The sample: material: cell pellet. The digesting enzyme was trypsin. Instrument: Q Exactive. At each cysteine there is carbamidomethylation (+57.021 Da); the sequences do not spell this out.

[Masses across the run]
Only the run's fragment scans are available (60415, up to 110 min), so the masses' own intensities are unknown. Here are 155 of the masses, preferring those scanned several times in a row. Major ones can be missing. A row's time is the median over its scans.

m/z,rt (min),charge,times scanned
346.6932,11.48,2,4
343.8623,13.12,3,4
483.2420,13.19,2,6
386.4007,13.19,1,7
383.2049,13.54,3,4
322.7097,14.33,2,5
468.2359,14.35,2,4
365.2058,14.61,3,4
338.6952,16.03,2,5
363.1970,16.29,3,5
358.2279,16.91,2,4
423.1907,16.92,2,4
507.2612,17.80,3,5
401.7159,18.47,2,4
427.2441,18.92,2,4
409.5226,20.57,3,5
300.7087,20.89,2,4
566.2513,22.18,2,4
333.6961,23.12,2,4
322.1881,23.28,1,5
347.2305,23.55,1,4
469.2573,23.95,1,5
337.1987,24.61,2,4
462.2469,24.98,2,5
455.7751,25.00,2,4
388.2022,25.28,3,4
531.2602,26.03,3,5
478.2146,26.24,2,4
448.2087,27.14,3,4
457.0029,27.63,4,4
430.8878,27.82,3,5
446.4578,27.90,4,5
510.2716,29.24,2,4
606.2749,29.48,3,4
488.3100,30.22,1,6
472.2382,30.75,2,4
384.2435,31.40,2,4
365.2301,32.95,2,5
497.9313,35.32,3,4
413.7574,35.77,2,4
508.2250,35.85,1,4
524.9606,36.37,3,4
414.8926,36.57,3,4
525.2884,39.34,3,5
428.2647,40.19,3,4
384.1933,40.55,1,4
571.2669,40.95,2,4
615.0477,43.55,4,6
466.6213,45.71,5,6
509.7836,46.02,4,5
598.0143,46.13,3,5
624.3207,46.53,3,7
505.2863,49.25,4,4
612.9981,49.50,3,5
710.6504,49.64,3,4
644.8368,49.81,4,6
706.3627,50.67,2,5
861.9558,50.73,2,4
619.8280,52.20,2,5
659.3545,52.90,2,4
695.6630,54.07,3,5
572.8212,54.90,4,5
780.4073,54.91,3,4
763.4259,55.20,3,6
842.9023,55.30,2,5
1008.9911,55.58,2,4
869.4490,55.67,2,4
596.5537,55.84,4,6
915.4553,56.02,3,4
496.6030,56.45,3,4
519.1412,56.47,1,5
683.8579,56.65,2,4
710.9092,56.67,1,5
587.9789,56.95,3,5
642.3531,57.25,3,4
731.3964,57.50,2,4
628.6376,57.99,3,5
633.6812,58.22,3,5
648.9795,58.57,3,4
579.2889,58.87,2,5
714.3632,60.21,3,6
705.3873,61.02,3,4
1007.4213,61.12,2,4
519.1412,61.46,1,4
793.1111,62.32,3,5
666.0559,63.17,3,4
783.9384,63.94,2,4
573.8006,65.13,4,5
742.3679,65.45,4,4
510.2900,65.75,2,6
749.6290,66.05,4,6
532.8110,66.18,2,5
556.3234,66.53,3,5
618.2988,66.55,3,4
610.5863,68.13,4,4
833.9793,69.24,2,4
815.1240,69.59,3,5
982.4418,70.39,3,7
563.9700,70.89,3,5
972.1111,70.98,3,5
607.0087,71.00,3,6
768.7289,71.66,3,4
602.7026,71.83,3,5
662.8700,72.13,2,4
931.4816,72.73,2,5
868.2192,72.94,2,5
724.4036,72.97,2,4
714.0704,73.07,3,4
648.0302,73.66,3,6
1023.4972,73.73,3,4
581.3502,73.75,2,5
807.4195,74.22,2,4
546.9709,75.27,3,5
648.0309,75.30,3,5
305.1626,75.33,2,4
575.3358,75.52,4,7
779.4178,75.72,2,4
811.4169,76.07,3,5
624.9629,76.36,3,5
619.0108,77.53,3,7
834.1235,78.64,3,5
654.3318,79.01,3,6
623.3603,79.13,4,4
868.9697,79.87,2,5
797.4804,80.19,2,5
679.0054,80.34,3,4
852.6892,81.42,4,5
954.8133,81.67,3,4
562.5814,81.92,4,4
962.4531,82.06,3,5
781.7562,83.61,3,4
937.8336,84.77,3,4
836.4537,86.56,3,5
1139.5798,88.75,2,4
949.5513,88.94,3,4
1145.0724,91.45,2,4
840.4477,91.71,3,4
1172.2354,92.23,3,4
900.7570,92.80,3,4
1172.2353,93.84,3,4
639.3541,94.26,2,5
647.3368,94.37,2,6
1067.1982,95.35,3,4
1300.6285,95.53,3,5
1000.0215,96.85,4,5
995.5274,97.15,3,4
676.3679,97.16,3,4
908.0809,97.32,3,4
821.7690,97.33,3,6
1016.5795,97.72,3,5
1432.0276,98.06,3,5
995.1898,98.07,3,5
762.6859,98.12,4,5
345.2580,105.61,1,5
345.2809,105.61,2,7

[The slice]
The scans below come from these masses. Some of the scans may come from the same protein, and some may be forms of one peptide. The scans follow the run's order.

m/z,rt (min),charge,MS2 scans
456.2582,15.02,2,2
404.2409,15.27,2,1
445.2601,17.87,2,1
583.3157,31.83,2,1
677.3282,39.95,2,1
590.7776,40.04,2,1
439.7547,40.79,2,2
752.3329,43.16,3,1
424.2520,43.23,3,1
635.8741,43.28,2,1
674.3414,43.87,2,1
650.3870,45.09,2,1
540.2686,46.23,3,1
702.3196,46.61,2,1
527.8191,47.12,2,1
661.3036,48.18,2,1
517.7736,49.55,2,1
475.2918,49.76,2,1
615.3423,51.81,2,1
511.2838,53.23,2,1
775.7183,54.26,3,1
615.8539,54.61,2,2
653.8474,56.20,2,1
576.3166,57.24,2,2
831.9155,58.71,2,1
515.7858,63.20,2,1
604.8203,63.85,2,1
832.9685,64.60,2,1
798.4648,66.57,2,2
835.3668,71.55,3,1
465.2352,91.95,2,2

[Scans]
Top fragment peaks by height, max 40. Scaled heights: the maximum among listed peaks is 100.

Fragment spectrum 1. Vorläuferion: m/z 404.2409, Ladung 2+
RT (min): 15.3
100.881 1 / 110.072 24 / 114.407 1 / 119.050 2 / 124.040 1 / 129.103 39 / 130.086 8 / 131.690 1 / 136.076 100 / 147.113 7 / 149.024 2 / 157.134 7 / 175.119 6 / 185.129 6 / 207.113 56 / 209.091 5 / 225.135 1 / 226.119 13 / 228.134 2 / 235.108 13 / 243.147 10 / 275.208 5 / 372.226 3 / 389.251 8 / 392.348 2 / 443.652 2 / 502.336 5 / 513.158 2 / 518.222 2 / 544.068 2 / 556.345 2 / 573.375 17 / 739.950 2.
Candidate sequences:
#1 AYAINKK, firm, 99%
From: 3-oxo-5-alpha-steroid 4-dehydrogenase 1 (FUT82_16960, A0A0B7GT49, Treponema phagedenis)
Fragment annotation: y1-H2O (129.103) | y1-NH3 (130.086) | imm. Y (136.076) | y1 (147.113) | int. AI-CO (157.134) | int. AI (185.129) | a2 (207.113) | int. IN (228.134) | b2 (235.108) | int. NK (243.147) | y2 (275.208) | y3-NH3 (372.226) | y3 (389.251) | y4 (502.336) | y5-NH3 (556.345) | y5 (573.375)

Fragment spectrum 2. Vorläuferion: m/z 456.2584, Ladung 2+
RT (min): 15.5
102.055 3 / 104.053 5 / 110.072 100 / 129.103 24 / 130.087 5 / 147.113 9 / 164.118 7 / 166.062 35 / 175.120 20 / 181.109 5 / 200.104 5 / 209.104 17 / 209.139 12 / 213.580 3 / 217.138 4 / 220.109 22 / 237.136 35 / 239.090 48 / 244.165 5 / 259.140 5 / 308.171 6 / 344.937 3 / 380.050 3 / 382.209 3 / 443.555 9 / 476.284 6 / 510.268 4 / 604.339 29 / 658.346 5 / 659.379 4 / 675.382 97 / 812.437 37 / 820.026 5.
Candidate sequences:
#1 VHAQSITR, firm, 99%
From: Inositol 2-dehydrogenase (yrbE, A0A0B7H1R4, Treponema phagedenis)
Fragment annotation: imm. H (110.072) | y1 (175.120) | int. HA-CO (181.109) | int. AQ (200.104) | int. HA (209.104) | a2 (209.139) | b2 (237.136) | y2-NH3 (259.140) | b3 (308.171) | y4 (476.284) | y5 (604.339) | y6-NH3 (658.346) | y6 (675.382) | y7 (812.437)

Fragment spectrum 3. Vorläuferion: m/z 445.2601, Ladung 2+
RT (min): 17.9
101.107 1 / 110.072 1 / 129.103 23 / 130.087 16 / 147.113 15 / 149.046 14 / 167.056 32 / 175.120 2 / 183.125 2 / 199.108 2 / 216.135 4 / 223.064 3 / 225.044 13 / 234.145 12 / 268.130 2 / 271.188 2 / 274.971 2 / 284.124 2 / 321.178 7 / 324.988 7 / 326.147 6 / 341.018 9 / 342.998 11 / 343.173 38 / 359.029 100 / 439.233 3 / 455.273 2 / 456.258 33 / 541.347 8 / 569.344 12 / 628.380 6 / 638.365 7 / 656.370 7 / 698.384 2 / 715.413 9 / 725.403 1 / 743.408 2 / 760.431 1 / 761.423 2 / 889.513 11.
Candidate sequences:
#1 RADIISSK, firm, 99%
From: Uncharacterized protein (TPHV1_300019, A0A0B7GV27, Treponema phagedenis)
Fragment annotation: imm. K (101.107) | y1-H2O (129.103) | y1-NH3 (130.087) | y1 (147.113) | y2-H2O (216.135) | y2 (234.145) | y3 (321.178) | b3-NH3 (326.147) | b3 (343.173) | b4-NH3 (439.233) | b4 (456.258) | a5 (541.347) | b5 (569.344) | a6 (628.380) | b6-H2O (638.365) | b6 (656.370) | a7 (715.413) | b7-H2O (725.403) | b7 (743.408) | precursor (889.513)

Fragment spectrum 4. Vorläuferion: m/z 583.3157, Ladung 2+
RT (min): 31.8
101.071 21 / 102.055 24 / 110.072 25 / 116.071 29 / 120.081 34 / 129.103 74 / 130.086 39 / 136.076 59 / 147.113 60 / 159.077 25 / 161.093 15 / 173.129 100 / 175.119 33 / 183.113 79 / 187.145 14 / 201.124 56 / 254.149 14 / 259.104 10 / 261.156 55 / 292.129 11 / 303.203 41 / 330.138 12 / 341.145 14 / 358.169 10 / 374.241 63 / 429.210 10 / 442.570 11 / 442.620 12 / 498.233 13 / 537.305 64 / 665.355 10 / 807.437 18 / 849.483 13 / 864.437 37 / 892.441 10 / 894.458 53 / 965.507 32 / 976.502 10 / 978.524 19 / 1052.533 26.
Candidate sequences:
#1 ISASGNVYAGVK, firm, 99%
From: Uncharacterized protein (TPHV1_300019, A0A0B7GV27, Treponema phagedenis)
Fragment annotation: y1-H2O (129.103) | y1-NH3 (130.086) | imm. Y (136.076) | y1 (147.113) | int. SA (159.077) | a2 (173.129) | b2-H2O (183.113) | b2 (201.124) | b3-H2O (254.149) | int. SGN (259.104) | int. YAG (292.129) | y3 (303.203) | y4 (374.241) | y5 (537.305) | y8 (807.437) | y9 (894.458) | y10 (965.507) | y11 (1052.533)

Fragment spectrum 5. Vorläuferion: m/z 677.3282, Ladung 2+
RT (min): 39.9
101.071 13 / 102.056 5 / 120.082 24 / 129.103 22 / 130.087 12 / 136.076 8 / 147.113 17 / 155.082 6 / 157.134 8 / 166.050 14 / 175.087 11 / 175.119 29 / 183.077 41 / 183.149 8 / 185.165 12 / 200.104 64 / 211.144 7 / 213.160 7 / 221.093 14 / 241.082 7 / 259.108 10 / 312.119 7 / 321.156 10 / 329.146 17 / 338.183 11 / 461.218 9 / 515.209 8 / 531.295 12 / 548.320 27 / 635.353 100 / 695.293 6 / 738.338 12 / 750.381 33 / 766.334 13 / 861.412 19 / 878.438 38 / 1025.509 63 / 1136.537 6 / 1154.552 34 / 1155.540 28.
Candidate sequences:
#1 AQEFQDSPIYR, firm, 99%
From: Uncharacterized protein (TPHV1_300019, A0A0B7GV27, Treponema phagedenis)
Fragment annotation: imm. Q (101.071) | imm. E (102.056) | imm. F (120.082) | imm. Y (136.076) | y1 (175.119) | b2-NH3 (183.077) | int. PI-CO (183.149) | b2 (200.104) | int. PI (211.144) | b3-NH3 (312.119) | y2-NH3 (321.156) | b3 (329.146) | y2 (338.183) | y4-NH3 (531.295) | y4 (548.320) | y5 (635.353) | y6 (750.381) | y7-NH3 (861.412) | y7 (878.438) | y8 (1025.509) | y9-H2O (1136.537) | y9 (1154.552)

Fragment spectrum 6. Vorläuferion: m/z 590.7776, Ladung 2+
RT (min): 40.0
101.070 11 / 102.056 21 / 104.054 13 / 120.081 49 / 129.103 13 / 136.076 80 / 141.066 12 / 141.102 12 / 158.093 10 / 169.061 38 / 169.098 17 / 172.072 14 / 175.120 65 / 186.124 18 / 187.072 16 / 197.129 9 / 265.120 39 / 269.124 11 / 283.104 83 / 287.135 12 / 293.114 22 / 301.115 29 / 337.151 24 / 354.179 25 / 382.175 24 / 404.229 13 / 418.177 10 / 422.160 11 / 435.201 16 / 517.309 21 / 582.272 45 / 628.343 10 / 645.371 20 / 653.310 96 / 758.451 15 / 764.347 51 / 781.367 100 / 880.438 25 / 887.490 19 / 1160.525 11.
Candidate sequences:
#1 EGNVQAFMER, firm, 99%
From: AAA-ATPase-like domain-containing protein (TPHV1_40173, A0A0B7H0A8, Treponema phagedenis)
Fragment annotation: imm. Q (101.070) | a1 (102.056) | imm. M (104.054) | imm. F (120.081) | y1-NH3 (158.093) | b2-H2O (169.061) | int. GN (172.072) | y1 (175.120) | b2 (187.072) | b3-H2O (283.104) | y2-NH3 (287.135) | b3 (301.115) | b4-H2O (382.175) | y3-NH3 (418.177) | y3 (435.201) | y4 (582.272) | y5 (653.310) | y6-NH3 (764.347) | y6 (781.367) | y7 (880.438)
Apparently also in the isolation window: YEELQITAGR, charge 2, m/z 590.31; its peaks: b2 (293.114) | y4 (404.229) | b3 (422.160) | y5 (517.309) | y6 (645.371) | y7 (758.451)

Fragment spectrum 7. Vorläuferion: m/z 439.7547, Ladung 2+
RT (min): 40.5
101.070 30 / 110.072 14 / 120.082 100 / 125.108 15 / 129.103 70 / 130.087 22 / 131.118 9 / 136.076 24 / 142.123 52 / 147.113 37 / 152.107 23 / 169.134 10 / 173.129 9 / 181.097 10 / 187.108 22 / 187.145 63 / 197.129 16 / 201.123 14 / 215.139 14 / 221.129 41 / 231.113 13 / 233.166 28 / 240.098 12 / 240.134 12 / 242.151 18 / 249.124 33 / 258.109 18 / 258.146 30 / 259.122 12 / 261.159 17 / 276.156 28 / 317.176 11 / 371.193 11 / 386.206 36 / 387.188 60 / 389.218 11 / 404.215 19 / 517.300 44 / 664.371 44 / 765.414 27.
Candidate sequences:
#1 LTFLQEK, firm, 99%
From: Uncharacterized protein (TPHV1_300019, A0A0B7GV27, Treponema phagedenis)
Fragment annotation: imm. Q (101.070) | imm. F (120.082) | y1-H2O (129.103) | y1-NH3 (130.087) | y1 (147.113) | a2 (187.145) | b2-H2O (197.129) | b2 (215.139) | int. TF-CO (221.129) | int. TF-H2O (231.113) | int. FL-CO (233.166) | int. QE-H2O (240.098) | int. LQ (242.151) | int. TF (249.124) | int. QE (258.109) | y2-H2O (258.146) | int. FL (261.159) | y2 (276.156) | int. LQE (371.193) | y3-H2O (386.206) | y3-NH3 (387.188) | int. FLQ (389.218) | y3 (404.215) | y4 (517.300) | y5 (664.371) | y6 (765.414)

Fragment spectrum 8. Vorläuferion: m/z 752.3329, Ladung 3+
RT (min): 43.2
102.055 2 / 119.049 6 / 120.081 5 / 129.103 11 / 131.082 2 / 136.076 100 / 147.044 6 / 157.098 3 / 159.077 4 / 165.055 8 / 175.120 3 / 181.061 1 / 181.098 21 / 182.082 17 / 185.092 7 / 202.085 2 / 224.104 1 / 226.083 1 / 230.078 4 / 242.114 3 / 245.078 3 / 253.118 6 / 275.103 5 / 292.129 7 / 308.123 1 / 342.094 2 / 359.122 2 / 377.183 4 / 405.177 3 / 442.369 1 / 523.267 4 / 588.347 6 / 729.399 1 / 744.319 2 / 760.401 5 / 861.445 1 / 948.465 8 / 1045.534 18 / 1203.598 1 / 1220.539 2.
Candidate sequences:
#1 YQNDEDEDFKKVPSGYSAY, tentative, 60%
From: Uncharacterized protein (TPHV1_300019, A0A0B7GV27, Treponema phagedenis), if the peptide is right
Fragment annotation: imm. E (102.055) | imm. F (120.081) | int. SA-CO (131.082) | imm. Y (136.076) | int. PS-CO (157.098) | int. SA (159.077) | y1 (182.082) | int. PS (185.092) | int. PSG-H2O (224.104) | int. ND (230.078) | int. PSG (242.114) | int. DE (245.078) | y2 (253.118) | b2-NH3 (275.103) | b2 (292.129) | int. SGY (308.123) | int. NDE (359.122) | int. PSGY (405.177) | y7 (744.319)

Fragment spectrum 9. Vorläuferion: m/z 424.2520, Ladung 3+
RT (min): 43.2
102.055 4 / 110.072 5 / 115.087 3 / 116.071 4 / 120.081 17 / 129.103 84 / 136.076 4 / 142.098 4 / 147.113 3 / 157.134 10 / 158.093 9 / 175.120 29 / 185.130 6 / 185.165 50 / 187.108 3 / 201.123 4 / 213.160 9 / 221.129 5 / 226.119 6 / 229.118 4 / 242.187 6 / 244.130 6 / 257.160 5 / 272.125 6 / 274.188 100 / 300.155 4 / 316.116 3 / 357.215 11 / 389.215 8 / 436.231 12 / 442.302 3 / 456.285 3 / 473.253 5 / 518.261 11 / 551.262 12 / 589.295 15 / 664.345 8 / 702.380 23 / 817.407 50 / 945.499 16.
Candidate sequences:
#1 IVIKDIAEDVR, firm, 99%
From: Uncharacterized protein (TPHV1_300019, A0A0B7GV27, Treponema phagedenis)
Fragment annotation: imm. E (102.055) | int. IA-CO (157.134) | y1-NH3 (158.093) | y1 (175.120) | int. IA (185.130) | a2 (185.165) | int. DI-CO (201.123) | b2 (213.160) | int. DI (229.118) | int. IK (242.187) | int. KD (244.130) | y2-NH3 (257.160) | y2 (274.188) | int. DIA (300.155) | int. AED (316.116) | int. IKD (357.215) | y3 (389.215) | int. VIKD (456.285) | y8^2+ (473.253) | y4 (518.261) | y5 (589.295) | y6 (702.380) | y7 (817.407) | y8 (945.499)

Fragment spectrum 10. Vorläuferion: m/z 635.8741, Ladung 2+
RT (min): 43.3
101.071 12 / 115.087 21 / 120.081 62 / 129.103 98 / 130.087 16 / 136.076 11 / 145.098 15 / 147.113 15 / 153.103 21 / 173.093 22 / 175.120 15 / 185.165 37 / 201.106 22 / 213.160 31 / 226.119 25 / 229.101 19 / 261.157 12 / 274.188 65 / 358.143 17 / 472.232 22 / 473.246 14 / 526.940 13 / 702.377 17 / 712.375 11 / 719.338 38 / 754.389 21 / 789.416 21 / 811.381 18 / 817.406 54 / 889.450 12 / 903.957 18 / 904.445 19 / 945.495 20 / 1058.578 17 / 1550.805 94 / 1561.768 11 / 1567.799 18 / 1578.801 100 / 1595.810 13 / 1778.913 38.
The same neutral mass as scan 9, at another charge and at about the same time. Shared peaks include scan 9's b2, y1, y2, y6, y7, y8 and y8^2+.
Candidate sequences:
#1 IVIKDIAEDVR, firm, 99%
From: Uncharacterized protein (TPHV1_300019, A0A0B7GV27, Treponema phagedenis)
Fragment annotation: y1 (175.120) | a2 (185.165) | b2 (213.160) | y2 (274.188) | y8^2+ (473.246) | y6 (702.377) | y7 (817.406) | y8 (945.495) | y9 (1058.578)

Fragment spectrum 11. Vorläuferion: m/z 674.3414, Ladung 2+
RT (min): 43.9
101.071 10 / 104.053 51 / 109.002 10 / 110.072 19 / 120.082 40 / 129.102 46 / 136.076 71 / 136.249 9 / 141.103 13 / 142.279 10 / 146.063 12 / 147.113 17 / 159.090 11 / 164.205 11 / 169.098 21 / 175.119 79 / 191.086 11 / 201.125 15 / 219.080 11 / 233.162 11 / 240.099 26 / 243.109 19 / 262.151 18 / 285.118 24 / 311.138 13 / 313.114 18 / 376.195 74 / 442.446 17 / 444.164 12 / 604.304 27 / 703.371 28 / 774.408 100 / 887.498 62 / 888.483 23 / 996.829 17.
Candidate sequences:
#1 MSNGALAVIDNSR, firm, 99%
From: Inositol 2-dehydrogenase (yrbE, A0A0B7H1R4, Treponema phagedenis)
Fragment annotation: imm. M (104.053) | y1 (175.119) | a2 (191.086) | b2 (219.080) | int. NGA (243.109) | y2 (262.151) | y3 (376.195) | y5 (604.304) | y6 (703.371) | y7 (774.408) | y8 (887.498)

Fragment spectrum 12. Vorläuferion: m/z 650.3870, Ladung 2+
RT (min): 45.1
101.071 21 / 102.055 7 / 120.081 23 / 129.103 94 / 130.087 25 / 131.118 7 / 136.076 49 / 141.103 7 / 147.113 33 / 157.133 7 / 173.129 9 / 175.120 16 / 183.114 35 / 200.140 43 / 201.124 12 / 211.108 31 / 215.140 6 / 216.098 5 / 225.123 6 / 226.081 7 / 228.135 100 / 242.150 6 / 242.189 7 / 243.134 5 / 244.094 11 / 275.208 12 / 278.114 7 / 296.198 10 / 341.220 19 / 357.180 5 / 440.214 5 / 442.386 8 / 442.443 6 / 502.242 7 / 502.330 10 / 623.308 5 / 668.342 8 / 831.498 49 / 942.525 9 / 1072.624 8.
Candidate sequences:
#1 LNLQSLENLKK, firm, 99%
From: Uncharacterized protein (TPHV1_300019, A0A0B7GV27, Treponema phagedenis)
Fragment annotation: imm. Q (101.071) | imm. E (102.055) | y1-H2O (129.103) | y1-NH3 (130.087) | y1 (147.113) | int. SL-CO (173.129) | int. SL-H2O (183.114) | a2 (200.140) | int. SL (201.124) | b2-NH3 (211.108) | int. LE-CO (215.140) | int. QS (216.098) | int. LE-H2O (225.123) | int. EN-H2O (226.081) | b2 (228.135) | int. LQ (242.150) | int. LK (242.189) | int. LE (243.134) | int. EN (244.094) | y2 (275.208) | b3 (341.220) | int. LEN (357.180) | y7 (831.498) | y8-NH3 (942.525)

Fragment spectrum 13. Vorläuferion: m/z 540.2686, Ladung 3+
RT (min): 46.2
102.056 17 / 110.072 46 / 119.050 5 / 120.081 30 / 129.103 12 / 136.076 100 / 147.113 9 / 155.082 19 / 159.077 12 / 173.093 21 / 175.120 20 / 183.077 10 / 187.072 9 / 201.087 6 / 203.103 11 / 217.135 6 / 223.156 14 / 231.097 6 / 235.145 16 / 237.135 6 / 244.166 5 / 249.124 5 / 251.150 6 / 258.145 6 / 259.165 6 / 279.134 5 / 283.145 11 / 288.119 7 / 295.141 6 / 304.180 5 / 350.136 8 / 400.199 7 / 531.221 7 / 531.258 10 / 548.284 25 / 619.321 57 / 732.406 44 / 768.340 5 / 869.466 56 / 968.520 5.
Candidate sequences:
#1 EATGEYVHIAPFER, firm, 99%
From: Uncharacterized protein (TPHV1_300019, A0A0B7GV27, Treponema phagedenis)
Fragment annotation: a1 (102.056) | imm. H (110.072) | imm. F (120.081) | imm. Y (136.076) | int. TG (159.077) | a2 (173.093) | y1 (175.120) | b2-H2O (183.077) | int. GE (187.072) | b2 (201.087) | int. HI-CO (223.156) | int. VH (237.135) | int. HI (251.150) | int. TGE (288.119) | int. GEY (350.136) | int. YVH (400.199) | y4-NH3 (531.258) | y4 (548.284) | y5 (619.321) | y6 (732.406) | y7 (869.466)

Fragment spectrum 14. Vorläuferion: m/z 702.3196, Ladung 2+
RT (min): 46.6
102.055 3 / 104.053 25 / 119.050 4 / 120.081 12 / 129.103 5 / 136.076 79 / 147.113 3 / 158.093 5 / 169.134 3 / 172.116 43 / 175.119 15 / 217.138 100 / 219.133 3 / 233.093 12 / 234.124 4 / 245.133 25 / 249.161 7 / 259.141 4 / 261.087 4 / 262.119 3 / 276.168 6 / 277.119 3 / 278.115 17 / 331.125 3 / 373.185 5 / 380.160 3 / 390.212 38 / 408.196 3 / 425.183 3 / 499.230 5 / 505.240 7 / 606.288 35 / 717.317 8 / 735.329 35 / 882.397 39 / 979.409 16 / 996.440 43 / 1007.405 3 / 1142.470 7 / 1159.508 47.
Candidate sequences:
#1 MLYNFETDNTR, firm, 99%
From: Uncharacterized protein (TPHV1_300019, A0A0B7GV27, Treponema phagedenis)
Fragment annotation: imm. E (102.055) | imm. M (104.053) | imm. F (120.081) | imm. Y (136.076) | y1-NH3 (158.093) | y1 (175.119) | a2 (217.138) | int. NF-CO (234.124) | b2 (245.133) | y2-NH3 (259.141) | int. NF (262.119) | y2 (276.168) | int. FE (277.119) | int. YN (278.115) | int. TDN (331.125) | y3-NH3 (373.185) | y3 (390.212) | b3 (408.196) | int. YNF (425.183) | y4 (505.240) | y5 (606.288) | y6-H2O (717.317) | y6 (735.329) | y7 (882.397) | y8-NH3 (979.409) | y8 (996.440) | y9-NH3 (1142.470) | y9 (1159.508)

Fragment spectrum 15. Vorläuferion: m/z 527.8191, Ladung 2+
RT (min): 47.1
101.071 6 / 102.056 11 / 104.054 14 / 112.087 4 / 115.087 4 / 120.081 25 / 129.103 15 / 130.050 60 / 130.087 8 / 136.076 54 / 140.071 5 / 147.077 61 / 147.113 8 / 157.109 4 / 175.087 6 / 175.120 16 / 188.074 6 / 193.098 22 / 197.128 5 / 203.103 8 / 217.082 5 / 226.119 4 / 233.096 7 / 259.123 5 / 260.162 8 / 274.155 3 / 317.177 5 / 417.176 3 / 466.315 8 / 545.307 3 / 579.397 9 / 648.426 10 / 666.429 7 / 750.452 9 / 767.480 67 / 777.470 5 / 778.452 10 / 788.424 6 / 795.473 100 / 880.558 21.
Candidate sequences:
#1 RPVLLSEIQ, firm, 99%
From: Inositol 2-dehydrogenase (yrbE, A0A0B7H1R4, Treponema phagedenis)
Fragment annotation: imm. Q (101.071) | imm. E (102.056) | imm. R-NH3 (112.087) | y1-NH3 (130.050) | y1 (147.077) | int. PV (197.128) | int. SE (217.082) | y2 (260.162) | b4 (466.315) | b5 (579.397) | b6-H2O (648.426) | b6 (666.429) | a7 (767.480) | b7-H2O (777.470) | b7-NH3 (778.452) | b7 (795.473)

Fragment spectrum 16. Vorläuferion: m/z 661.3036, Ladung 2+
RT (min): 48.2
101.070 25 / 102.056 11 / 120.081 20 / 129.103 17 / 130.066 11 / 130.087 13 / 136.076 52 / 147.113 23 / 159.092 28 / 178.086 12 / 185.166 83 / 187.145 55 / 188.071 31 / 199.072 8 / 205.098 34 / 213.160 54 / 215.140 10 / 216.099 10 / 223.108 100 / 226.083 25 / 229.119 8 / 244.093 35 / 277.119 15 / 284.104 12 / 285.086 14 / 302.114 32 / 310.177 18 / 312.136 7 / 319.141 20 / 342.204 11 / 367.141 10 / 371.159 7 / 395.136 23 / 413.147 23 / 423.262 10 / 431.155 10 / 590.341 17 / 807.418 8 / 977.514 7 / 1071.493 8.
Candidate sequences:
#1 SYNEEFELYK, good, 90%
From: AAA-ATPase-like domain-containing protein (TPHV1_40173, A0A0B7H0A8, Treponema phagedenis)
Fragment annotation: imm. E (102.056) | imm. F (120.081) | y1-H2O (129.103) | y1-NH3 (130.087) | imm. Y (136.076) | y1 (147.113) | a2 (223.108) | y2 (310.177) | y3 (423.262) | y8 (1071.493)

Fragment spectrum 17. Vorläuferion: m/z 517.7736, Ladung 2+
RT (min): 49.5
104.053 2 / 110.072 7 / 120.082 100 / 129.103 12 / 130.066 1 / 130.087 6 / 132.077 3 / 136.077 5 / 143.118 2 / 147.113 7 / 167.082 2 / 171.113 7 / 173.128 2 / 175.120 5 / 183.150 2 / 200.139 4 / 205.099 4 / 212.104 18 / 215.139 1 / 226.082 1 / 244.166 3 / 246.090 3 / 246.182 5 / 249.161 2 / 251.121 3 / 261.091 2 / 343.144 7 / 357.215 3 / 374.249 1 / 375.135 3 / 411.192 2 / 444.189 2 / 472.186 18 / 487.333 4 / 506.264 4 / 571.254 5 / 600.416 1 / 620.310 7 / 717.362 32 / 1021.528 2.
Candidate sequences:
#1 LGFPNMEVK, firm, 99%
From: AAA-ATPase-like domain-containing protein (TPHV1_40173, A0A0B7H0A8, Treponema phagedenis)
Fragment annotation: imm. M (104.053) | imm. F (120.082) | y1-H2O (129.103) | y1-NH3 (130.087) | a2 (143.118) | y1 (147.113) | b2 (171.113) | int. GF (205.099) | int. PN (212.104) | int. NM (246.090) | y2 (246.182) | int. ME (261.091) | int. PNM (343.144) | y3-H2O (357.215) | int. NME (375.135) | int. PNME (472.186) | y4 (506.264) | int. PNMEV (571.254) | y5 (620.310) | y6 (717.362)

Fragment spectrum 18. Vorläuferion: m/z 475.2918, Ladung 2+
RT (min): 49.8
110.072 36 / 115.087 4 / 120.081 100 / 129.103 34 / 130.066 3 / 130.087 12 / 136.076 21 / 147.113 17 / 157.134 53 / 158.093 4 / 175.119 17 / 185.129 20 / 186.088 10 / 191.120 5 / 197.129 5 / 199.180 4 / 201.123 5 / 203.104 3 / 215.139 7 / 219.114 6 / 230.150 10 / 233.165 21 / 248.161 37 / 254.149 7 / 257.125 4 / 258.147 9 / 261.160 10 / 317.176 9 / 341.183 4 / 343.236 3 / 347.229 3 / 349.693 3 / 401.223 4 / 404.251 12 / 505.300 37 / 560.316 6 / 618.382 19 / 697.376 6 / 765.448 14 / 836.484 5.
Candidate sequences:
#1 LAFLTGVTK, firm, 99%
From: AAA-ATPase-like domain-containing protein (TPHV1_40173, A0A0B7H0A8, Treponema phagedenis)
Fragment annotation: imm. F (120.081) | y1-H2O (129.103) | y1-NH3 (130.087) | y1 (147.113) | a2 (157.134) | b2 (185.129) | int. AF-CO (191.120) | int. LT-H2O (197.129) | int. VT (201.123) | int. LT (215.139) | int. AF (219.114) | y2-H2O (230.150) | int. FL-CO (233.165) | y2 (248.161) | int. TGV (258.147) | int. FL (261.160) | y3 (347.229) | y4 (404.251) | y5 (505.300) | y6 (618.382) | y7 (765.448) | y8 (836.484)

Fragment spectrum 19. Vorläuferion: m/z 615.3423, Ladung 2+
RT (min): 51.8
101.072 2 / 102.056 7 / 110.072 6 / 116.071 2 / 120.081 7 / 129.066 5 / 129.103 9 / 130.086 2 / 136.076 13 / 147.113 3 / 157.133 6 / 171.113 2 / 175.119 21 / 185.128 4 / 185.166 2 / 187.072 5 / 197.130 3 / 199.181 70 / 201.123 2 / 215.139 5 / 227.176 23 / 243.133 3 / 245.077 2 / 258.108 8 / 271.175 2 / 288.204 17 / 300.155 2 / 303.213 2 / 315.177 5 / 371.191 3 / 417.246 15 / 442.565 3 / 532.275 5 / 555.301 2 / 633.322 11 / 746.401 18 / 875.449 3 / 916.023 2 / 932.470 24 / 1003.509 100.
Candidate sequences:
#1 LIAGELTDELR, firm, 99%
From: DUF2225 domain-containing protein (FUT82_13535, A0A0B7GZ90, Treponema phagedenis)
Fragment annotation: int. AG-CO (101.072) | imm. E (102.056) | int. AG (129.066) | int. IA-CO (157.133) | y1 (175.119) | int. IA (185.128) | int. GE (187.072) | int. LT-H2O (197.130) | a2 (199.181) | int. LT (215.139) | b2 (227.176) | int. EL (243.133) | int. DE (245.077) | int. AGE (258.108) | y2-NH3 (271.175) | y2 (288.204) | int. GEL (300.155) | int. IAGE (371.191) | y3 (417.246) | y4 (532.275) | y5 (633.322) | y6 (746.401) | y7 (875.449) | y8 (932.470) | y9 (1003.509)

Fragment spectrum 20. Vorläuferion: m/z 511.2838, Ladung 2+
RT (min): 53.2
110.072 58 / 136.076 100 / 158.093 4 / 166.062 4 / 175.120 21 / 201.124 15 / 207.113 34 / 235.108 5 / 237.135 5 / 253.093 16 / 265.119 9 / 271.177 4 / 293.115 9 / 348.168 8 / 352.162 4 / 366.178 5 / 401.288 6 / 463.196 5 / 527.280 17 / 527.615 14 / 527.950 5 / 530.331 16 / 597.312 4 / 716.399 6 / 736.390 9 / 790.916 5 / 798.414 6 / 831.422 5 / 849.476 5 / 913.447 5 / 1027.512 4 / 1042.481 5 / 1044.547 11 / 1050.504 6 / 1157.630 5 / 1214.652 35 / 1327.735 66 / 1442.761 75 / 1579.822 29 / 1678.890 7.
Candidate sequences:
#1 ATLFDVVEK, good, 90%
From: Uncharacterized protein (TPHV1_300019, A0A0B7GV27, Treponema phagedenis)
Fragment annotation: y6 (736.390) | y7 (849.476)
Apparently also in the isolation window: AYEVHDLGIGRDADELLR, charge 4, m/z 511.27; its peaks: y1 (175.120) | b2 (235.108) | y3 (401.288) | y4 (530.331) | y7 (831.422) | y9 (1044.547) | y10 (1157.630) | y11 (1214.652) | y12 (1327.735) | y13 (1442.761) | y14 (1579.822) | y15 (1678.890)

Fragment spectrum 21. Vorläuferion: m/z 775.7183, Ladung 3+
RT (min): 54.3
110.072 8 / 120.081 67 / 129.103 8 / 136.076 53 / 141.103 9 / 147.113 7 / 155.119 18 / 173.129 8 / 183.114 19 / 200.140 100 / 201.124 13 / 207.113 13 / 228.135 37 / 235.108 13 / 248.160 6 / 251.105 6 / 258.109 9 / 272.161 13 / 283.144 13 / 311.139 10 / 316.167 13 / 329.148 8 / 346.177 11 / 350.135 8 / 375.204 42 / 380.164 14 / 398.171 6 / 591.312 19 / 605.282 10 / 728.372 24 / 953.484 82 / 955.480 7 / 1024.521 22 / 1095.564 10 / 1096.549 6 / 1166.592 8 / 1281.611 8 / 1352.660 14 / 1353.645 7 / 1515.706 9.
Candidate sequences: not identified
A peptide near this m/z would explain some peaks: NLFYSLAYADAAAPQHGNATTK, charge 3, m/z 775.38; its peaks: y1 (147.113) | b2 (228.135) | y2 (248.160) | b3 (375.204) | y6 (591.312) | y7 (728.372) | y9 (953.484) | y10 (1024.521) | y12 (1166.592) | y13 (1281.611) | y14 (1352.660)

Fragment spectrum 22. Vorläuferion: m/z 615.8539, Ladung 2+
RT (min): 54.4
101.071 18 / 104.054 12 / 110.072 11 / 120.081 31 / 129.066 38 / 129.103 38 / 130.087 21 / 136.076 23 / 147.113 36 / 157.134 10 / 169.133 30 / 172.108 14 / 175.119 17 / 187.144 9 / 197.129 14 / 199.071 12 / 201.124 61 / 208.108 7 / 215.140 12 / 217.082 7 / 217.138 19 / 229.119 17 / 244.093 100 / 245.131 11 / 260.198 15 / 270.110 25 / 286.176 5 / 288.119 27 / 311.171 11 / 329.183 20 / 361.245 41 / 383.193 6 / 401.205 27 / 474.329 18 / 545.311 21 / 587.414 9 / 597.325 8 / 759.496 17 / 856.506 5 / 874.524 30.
Candidate sequences:
#1 AGDIDTAIITLK, firm, 99%
From: Inositol 2-dehydrogenase (yrbE, A0A0B7H1R4, Treponema phagedenis)
Fragment annotation: a2 (101.071) | b2 (129.066) | y1-H2O (129.103) | y1-NH3 (130.087) | y1 (147.113) | int. IT-CO (187.144) | int. IT-H2O (197.129) | int. DT-H2O (199.071) | int. DI-CO (201.124) | int. IT (215.140) | int. DT (217.082) | int. DI (229.119) | b3 (244.093) | y2 (260.198) | int. DTA-H2O (270.110) | int. TAI (286.176) | int. DTA (288.119) | y3 (361.245) | int. IDTA (401.205) | y4 (474.329) | y5 (587.414) | y7 (759.496) | y8 (874.524)

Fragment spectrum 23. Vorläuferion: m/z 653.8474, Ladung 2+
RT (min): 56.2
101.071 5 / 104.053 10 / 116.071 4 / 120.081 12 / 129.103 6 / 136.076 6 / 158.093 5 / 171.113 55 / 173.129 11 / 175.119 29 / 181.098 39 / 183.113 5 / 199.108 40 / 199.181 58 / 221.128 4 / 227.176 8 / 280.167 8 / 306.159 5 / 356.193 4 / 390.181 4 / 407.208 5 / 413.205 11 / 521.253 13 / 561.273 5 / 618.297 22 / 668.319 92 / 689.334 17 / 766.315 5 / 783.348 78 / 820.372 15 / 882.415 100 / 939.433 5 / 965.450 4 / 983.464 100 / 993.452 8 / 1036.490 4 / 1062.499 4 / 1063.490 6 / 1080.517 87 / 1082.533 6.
Candidate sequences:
#1 LIPTVDFNTMR, firm, 99%
From: DUF2225 domain-containing protein (FUT82_13535, A0A0B7GZ90, Treponema phagedenis)
Fragment annotation: imm. M (104.053) | imm. F (120.081) | y1-NH3 (158.093) | y1 (175.119) | int. PT-H2O (181.098) | int. PT (199.108) | a2 (199.181) | b2 (227.176) | y2 (306.159) | y3-NH3 (390.181) | y3 (407.208) | int. PTVD (413.205) | y4 (521.253) | y5 (668.319) | y6-NH3 (766.315) | y6 (783.348) | y7 (882.415) | y8-H2O (965.450) | y8 (983.464) | y9-H2O (1062.499) | y9-NH3 (1063.490) | y9 (1080.517)
Apparently also in the isolation window: LGGQIVGSISGAVMAGGSQNR, charge 3, m/z 653.68; its peaks: b2 (171.113) | b4 (356.193) | y5 (561.273) | y6 (618.297) | y7 (689.334) | y8 (820.372)

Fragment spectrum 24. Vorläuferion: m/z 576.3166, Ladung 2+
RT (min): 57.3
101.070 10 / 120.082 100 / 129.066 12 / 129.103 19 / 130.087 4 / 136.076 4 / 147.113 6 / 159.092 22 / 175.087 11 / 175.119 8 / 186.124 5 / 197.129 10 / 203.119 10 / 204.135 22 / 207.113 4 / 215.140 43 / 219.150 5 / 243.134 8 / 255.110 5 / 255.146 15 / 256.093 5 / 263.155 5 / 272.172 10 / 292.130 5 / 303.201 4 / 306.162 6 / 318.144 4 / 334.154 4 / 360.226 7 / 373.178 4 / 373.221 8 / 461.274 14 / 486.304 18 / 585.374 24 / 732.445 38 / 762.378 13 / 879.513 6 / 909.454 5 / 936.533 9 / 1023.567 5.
Candidate sequences:
#1 GASGFFVLTPR, firm, 99%
From: Uncharacterized protein (TPHV1_300019, A0A0B7GV27, Treponema phagedenis)
Fragment annotation: a2 (101.070) | imm. F (120.082) | b2 (129.066) | y1 (175.119) | int. LT-H2O (197.129) | int. LT (215.140) | b4-H2O (255.110) | y2-NH3 (255.146) | y2 (272.172) | int. SGF (292.130) | y3 (373.221) | y4 (486.304) | y5 (585.374) | y6 (732.445) | y7 (879.513) | y8 (936.533) | y9 (1023.567)
Apparently also in the isolation window: ELFWDTGVGK, charge 2, m/z 576.29; its peaks: y1 (147.113) | y2 (204.135) | b2 (243.134) | y3 (303.201) | y4 (360.226) | y5 (461.274) | y7 (762.378) | y8 (909.454)

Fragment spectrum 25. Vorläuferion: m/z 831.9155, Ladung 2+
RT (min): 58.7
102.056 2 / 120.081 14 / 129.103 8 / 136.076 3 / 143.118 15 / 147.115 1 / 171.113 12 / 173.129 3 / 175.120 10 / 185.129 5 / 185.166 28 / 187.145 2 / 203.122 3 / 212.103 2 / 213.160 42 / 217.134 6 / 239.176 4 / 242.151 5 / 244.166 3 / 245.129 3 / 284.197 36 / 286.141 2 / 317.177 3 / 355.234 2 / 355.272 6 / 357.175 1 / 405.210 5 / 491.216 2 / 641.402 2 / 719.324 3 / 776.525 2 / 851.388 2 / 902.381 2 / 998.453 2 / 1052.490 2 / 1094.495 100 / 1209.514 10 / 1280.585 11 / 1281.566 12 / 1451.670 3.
Candidate sequences:
#1 VLAVADPFMNAETER, firm, 99%
From: Inositol 2-dehydrogenase (yrbE, A0A0B7H1R4, Treponema phagedenis)
Fragment annotation: imm. E (102.056) | imm. F (120.081) | int. AV-CO (143.118) | int. AV (171.113) | y1 (175.120) | int. LA (185.129) | a2 (185.166) | b2 (213.160) | int. PF-CO (217.134) | int. AVA (242.151) | int. PF (245.129) | b3 (284.197) | int. VAD (286.141) | int. LAVA (355.234) | int. AVAD (357.175) | y3 (405.210) | y9 (1094.495) | y10 (1209.514)

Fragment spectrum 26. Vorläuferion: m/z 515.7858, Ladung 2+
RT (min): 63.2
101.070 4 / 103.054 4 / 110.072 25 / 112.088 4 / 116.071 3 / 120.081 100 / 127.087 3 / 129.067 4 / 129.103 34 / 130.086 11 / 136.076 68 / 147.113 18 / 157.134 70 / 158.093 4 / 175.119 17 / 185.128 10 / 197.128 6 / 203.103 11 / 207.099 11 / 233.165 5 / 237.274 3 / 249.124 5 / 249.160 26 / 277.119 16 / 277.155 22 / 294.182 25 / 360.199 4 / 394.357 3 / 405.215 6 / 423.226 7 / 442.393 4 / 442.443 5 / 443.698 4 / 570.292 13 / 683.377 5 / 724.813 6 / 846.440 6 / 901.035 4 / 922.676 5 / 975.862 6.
Candidate sequences:
#1 AIYIFEFK, good, 90%
#2 AIYLFEFK, speculative, 10%
Mass alone cannot separate the I and L versions.
From: AAA-ATPase-like domain-containing protein (TPHV1_40173, A0A0B7H0A8, Treponema phagedenis)
Fragment annotation (first sequence): imm. F (120.081) | y1-H2O (129.103) | y1-NH3 (130.086) | imm. Y (136.076) | y1 (147.113) | a2 (157.134) | b2 (185.128) | int. FE-CO (249.124) | int. FE (277.119) | y2-NH3 (277.155) | y2 (294.182) | y3-H2O (405.215) | y3 (423.226) | y4 (570.292) | y5 (683.377) | y6 (846.440)

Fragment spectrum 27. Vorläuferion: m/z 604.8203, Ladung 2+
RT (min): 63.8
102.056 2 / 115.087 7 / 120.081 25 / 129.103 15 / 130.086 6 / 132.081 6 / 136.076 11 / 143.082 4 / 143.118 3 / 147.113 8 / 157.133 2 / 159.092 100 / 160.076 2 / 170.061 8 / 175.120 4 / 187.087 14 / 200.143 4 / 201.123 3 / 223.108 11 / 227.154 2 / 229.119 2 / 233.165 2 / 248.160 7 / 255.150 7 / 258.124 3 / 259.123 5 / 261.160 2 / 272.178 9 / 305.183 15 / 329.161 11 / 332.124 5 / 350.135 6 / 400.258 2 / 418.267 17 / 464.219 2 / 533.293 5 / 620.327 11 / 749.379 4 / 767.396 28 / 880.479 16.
Candidate sequences:
#1 AAWLFSDLGTK, firm, 99%
From: DUF2225 domain-containing protein (FUT82_13535, A0A0B7GZ90, Treponema phagedenis)
Fragment annotation: a2 (115.087) | imm. F (120.081) | y1-H2O (129.103) | y1-NH3 (130.086) | b2 (143.082) | y1 (147.113) | imm. W (159.092) | int. DL-CO (201.123) | int. DL (229.119) | int. LF-CO (233.165) | y2 (248.160) | int. AW (258.124) | int. LF (261.160) | y3 (305.183) | b3 (329.161) | int. FSD-H2O (332.124) | int. FSD (350.135) | y4-H2O (400.258) | y4 (418.267) | y5 (533.293) | y6 (620.327) | y7-H2O (749.379) | y7 (767.396) | y8 (880.479)

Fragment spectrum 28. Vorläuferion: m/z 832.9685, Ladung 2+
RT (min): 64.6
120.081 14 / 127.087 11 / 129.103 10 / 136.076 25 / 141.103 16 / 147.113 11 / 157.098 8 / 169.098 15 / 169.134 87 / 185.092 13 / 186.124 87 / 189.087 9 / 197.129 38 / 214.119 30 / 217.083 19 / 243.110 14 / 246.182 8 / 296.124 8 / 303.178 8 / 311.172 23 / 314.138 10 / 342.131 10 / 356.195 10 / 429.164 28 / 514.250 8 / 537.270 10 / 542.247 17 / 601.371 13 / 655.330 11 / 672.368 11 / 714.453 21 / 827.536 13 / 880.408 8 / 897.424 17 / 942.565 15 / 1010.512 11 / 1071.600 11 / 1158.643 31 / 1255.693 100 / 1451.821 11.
Candidate sequences:
#1 NVPVPSEDILNQIVK, firm, 99%
From: Uncharacterized protein (TPHV1_300019, A0A0B7GV27, Treponema phagedenis)
Fragment annotation: y1-H2O (129.103) | y1 (147.113) | int. PS-CO (157.098) | int. VP-CO (169.134) | int. PS (185.092) | a2 (186.124) | int. SE-CO (189.087) | int. VP (197.129) | b2 (214.119) | int. SE (217.083) | int. NQ (243.110) | y2 (246.182) | int. PSE-H2O (296.124) | b3 (311.172) | int. PSE (314.138) | int. LNQ (356.195) | int. PSED (429.164) | int. PSEDI (542.247) | y5 (601.371) | int. PSEDIL (655.330) | y6 (714.453) | y7 (827.536) | y8 (942.565) | y9 (1071.600) | y10 (1158.643) | y11 (1255.693) | y13 (1451.821)

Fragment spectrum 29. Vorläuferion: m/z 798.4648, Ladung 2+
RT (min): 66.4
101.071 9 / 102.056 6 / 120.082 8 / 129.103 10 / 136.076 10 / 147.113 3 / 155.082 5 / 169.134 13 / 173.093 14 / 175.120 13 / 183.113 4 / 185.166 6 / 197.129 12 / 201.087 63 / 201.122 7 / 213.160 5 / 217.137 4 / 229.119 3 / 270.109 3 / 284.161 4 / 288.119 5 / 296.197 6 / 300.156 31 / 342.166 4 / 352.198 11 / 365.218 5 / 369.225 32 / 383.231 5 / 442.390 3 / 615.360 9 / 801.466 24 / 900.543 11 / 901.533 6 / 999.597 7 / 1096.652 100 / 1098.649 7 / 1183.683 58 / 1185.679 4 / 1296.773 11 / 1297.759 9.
Candidate sequences: no reliable match

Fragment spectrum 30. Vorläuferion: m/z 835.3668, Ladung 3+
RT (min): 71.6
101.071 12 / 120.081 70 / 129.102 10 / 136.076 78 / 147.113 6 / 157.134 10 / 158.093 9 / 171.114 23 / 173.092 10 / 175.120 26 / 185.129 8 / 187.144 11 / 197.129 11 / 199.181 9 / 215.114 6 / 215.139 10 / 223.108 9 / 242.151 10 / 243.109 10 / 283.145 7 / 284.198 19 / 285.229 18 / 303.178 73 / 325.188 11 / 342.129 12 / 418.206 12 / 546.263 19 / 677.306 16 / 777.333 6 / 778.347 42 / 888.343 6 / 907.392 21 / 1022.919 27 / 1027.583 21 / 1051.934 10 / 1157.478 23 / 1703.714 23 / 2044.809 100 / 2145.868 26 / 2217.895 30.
Candidate sequences: unknown

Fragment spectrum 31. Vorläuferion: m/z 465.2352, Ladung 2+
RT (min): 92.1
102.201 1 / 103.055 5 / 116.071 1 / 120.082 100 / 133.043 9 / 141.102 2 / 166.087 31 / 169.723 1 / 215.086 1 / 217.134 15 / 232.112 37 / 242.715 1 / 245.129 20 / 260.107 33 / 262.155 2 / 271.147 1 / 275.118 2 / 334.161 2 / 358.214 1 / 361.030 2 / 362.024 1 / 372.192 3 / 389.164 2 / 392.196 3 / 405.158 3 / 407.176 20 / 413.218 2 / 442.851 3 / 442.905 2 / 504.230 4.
Candidate sequences:
#1 CVFPFIF, good, 90%
From: 3-oxo-5-alpha-steroid 4-dehydrogenase 1 (FUT82_16960, A0A0B7GT49, Treponema phagedenis)
Fragment annotation: imm. F (120.082) | a1 (133.043) | y1 (166.087) | int. FP-CO (217.134) | a2 (232.112) | int. FP (245.129) | b2 (260.107) | int. PFI (358.214) | b3-H2O (389.164) | int. FPF (392.196) | b3 (407.176) | b4 (504.230)

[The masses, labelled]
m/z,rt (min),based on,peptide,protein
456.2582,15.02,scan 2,VHAQSITR,yrbE
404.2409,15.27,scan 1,AYAINKK,3-oxo-5-alpha-steroid 4-dehydrogenase 1 (A0A0B7GT49)
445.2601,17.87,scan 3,RADIISSK,Uncharacterized protein (A0A0B7GV27)
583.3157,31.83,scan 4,ISASGNVYAGVK,Uncharacterized protein (A0A0B7GV27)
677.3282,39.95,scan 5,AQEFQDSPIYR,Uncharacterized protein (A0A0B7GV27)
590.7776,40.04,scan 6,EGNVQAFMER,AAA-ATPase-like domain-containing protein (A0A0B7H0A8)
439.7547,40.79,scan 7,LTFLQEK,Uncharacterized protein (A0A0B7GV27)
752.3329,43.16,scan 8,YQNDEDEDFKKVPSGYSAY (uncertain),"Uncharacterized protein (A0A0B7GV27), if the peptide is right"
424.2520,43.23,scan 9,IVIKDIAEDVR,Uncharacterized protein (A0A0B7GV27)
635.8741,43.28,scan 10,IVIKDIAEDVR,Uncharacterized protein (A0A0B7GV27)
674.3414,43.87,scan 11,MSNGALAVIDNSR,yrbE
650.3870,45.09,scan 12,LNLQSLENLKK,Uncharacterized protein (A0A0B7GV27)
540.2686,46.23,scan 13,EATGEYVHIAPFER,Uncharacterized protein (A0A0B7GV27)
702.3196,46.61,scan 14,MLYNFETDNTR,Uncharacterized protein (A0A0B7GV27)
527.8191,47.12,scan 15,RPVLLSEIQ,yrbE
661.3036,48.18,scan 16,SYNEEFELYK,AAA-ATPase-like domain-containing protein (A0A0B7H0A8)
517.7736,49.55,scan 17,LGFPNMEVK,AAA-ATPase-like domain-containing protein (A0A0B7H0A8)
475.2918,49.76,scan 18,LAFLTGVTK,AAA-ATPase-like domain-containing protein (A0A0B7H0A8)
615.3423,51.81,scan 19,LIAGELTDELR,DUF2225 domain-containing protein (A0A0B7GZ90)
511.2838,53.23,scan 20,ATLFDVVEK,Uncharacterized protein (A0A0B7GV27)
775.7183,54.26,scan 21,not assigned,-
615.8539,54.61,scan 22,AGDIDTAIITLK,yrbE
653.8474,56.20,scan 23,LIPTVDFNTMR,DUF2225 domain-containing protein (A0A0B7GZ90)
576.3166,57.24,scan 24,GASGFFVLTPR,Uncharacterized protein (A0A0B7GV27)
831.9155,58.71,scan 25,VLAVADPFMNAETER,yrbE
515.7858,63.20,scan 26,AIYIFEFK,AAA-ATPase-like domain-containing protein (A0A0B7H0A8)
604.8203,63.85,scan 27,AAWLFSDLGTK,DUF2225 domain-containing protein (A0A0B7GZ90)
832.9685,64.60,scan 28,NVPVPSEDILNQIVK,Uncharacterized protein (A0A0B7GV27)
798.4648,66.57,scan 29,not assigned,-
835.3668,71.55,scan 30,not assigned,-
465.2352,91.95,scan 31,CVFPFIF,3-oxo-5-alpha-steroid 4-dehydrogenase 1 (A0A0B7GT49)

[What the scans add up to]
- Scans 1 and 31: 2 peptides of 3-oxo-5-alpha-steroid 4-dehydrogenase 1 (FUT82_16960, A0A0B7GT49, Treponema phagedenis). These scans cover residues 229-235 and 251-257 of its 257 residues.
- Scans 2, 11, 15, 22 and 25: 5 peptides of Inositol 2-dehydrogenase (yrbE, A0A0B7H1R4, Treponema phagedenis). These scans cover residues 15-22, 29-43, 208-232 and 328-336 of its 336 residues.
- Scans 3, 4, 5, 7, 9, 10, 12, 13, 14, 20, 24 and 28: 11 peptides of Uncharacterized protein (TPHV1_300019, A0A0B7GV27, Treponema phagedenis). These scans cover residues 57-67, 130-138, 143-171, 227-237, 256-266, 474-481, 516-522, 535-545 and 595-617 of its 655 residues. Scan 8 may belong here too.
- Scans 6, 16, 17, 18 and 26: 5 peptides of AAA-ATPase-like domain-containing protein (TPHV1_40173, A0A0B7H0A8, Treponema phagedenis). These scans cover residues 223-231, 383-401, 433-442 and 502-509 of its 564 residues.
- Scans 19, 23 and 27: 3 peptides of DUF2225 domain-containing protein (FUT82_13535, A0A0B7GZ90, Treponema phagedenis). These scans cover residues 45-55, 114-124 and 160-170 of its 291 residues.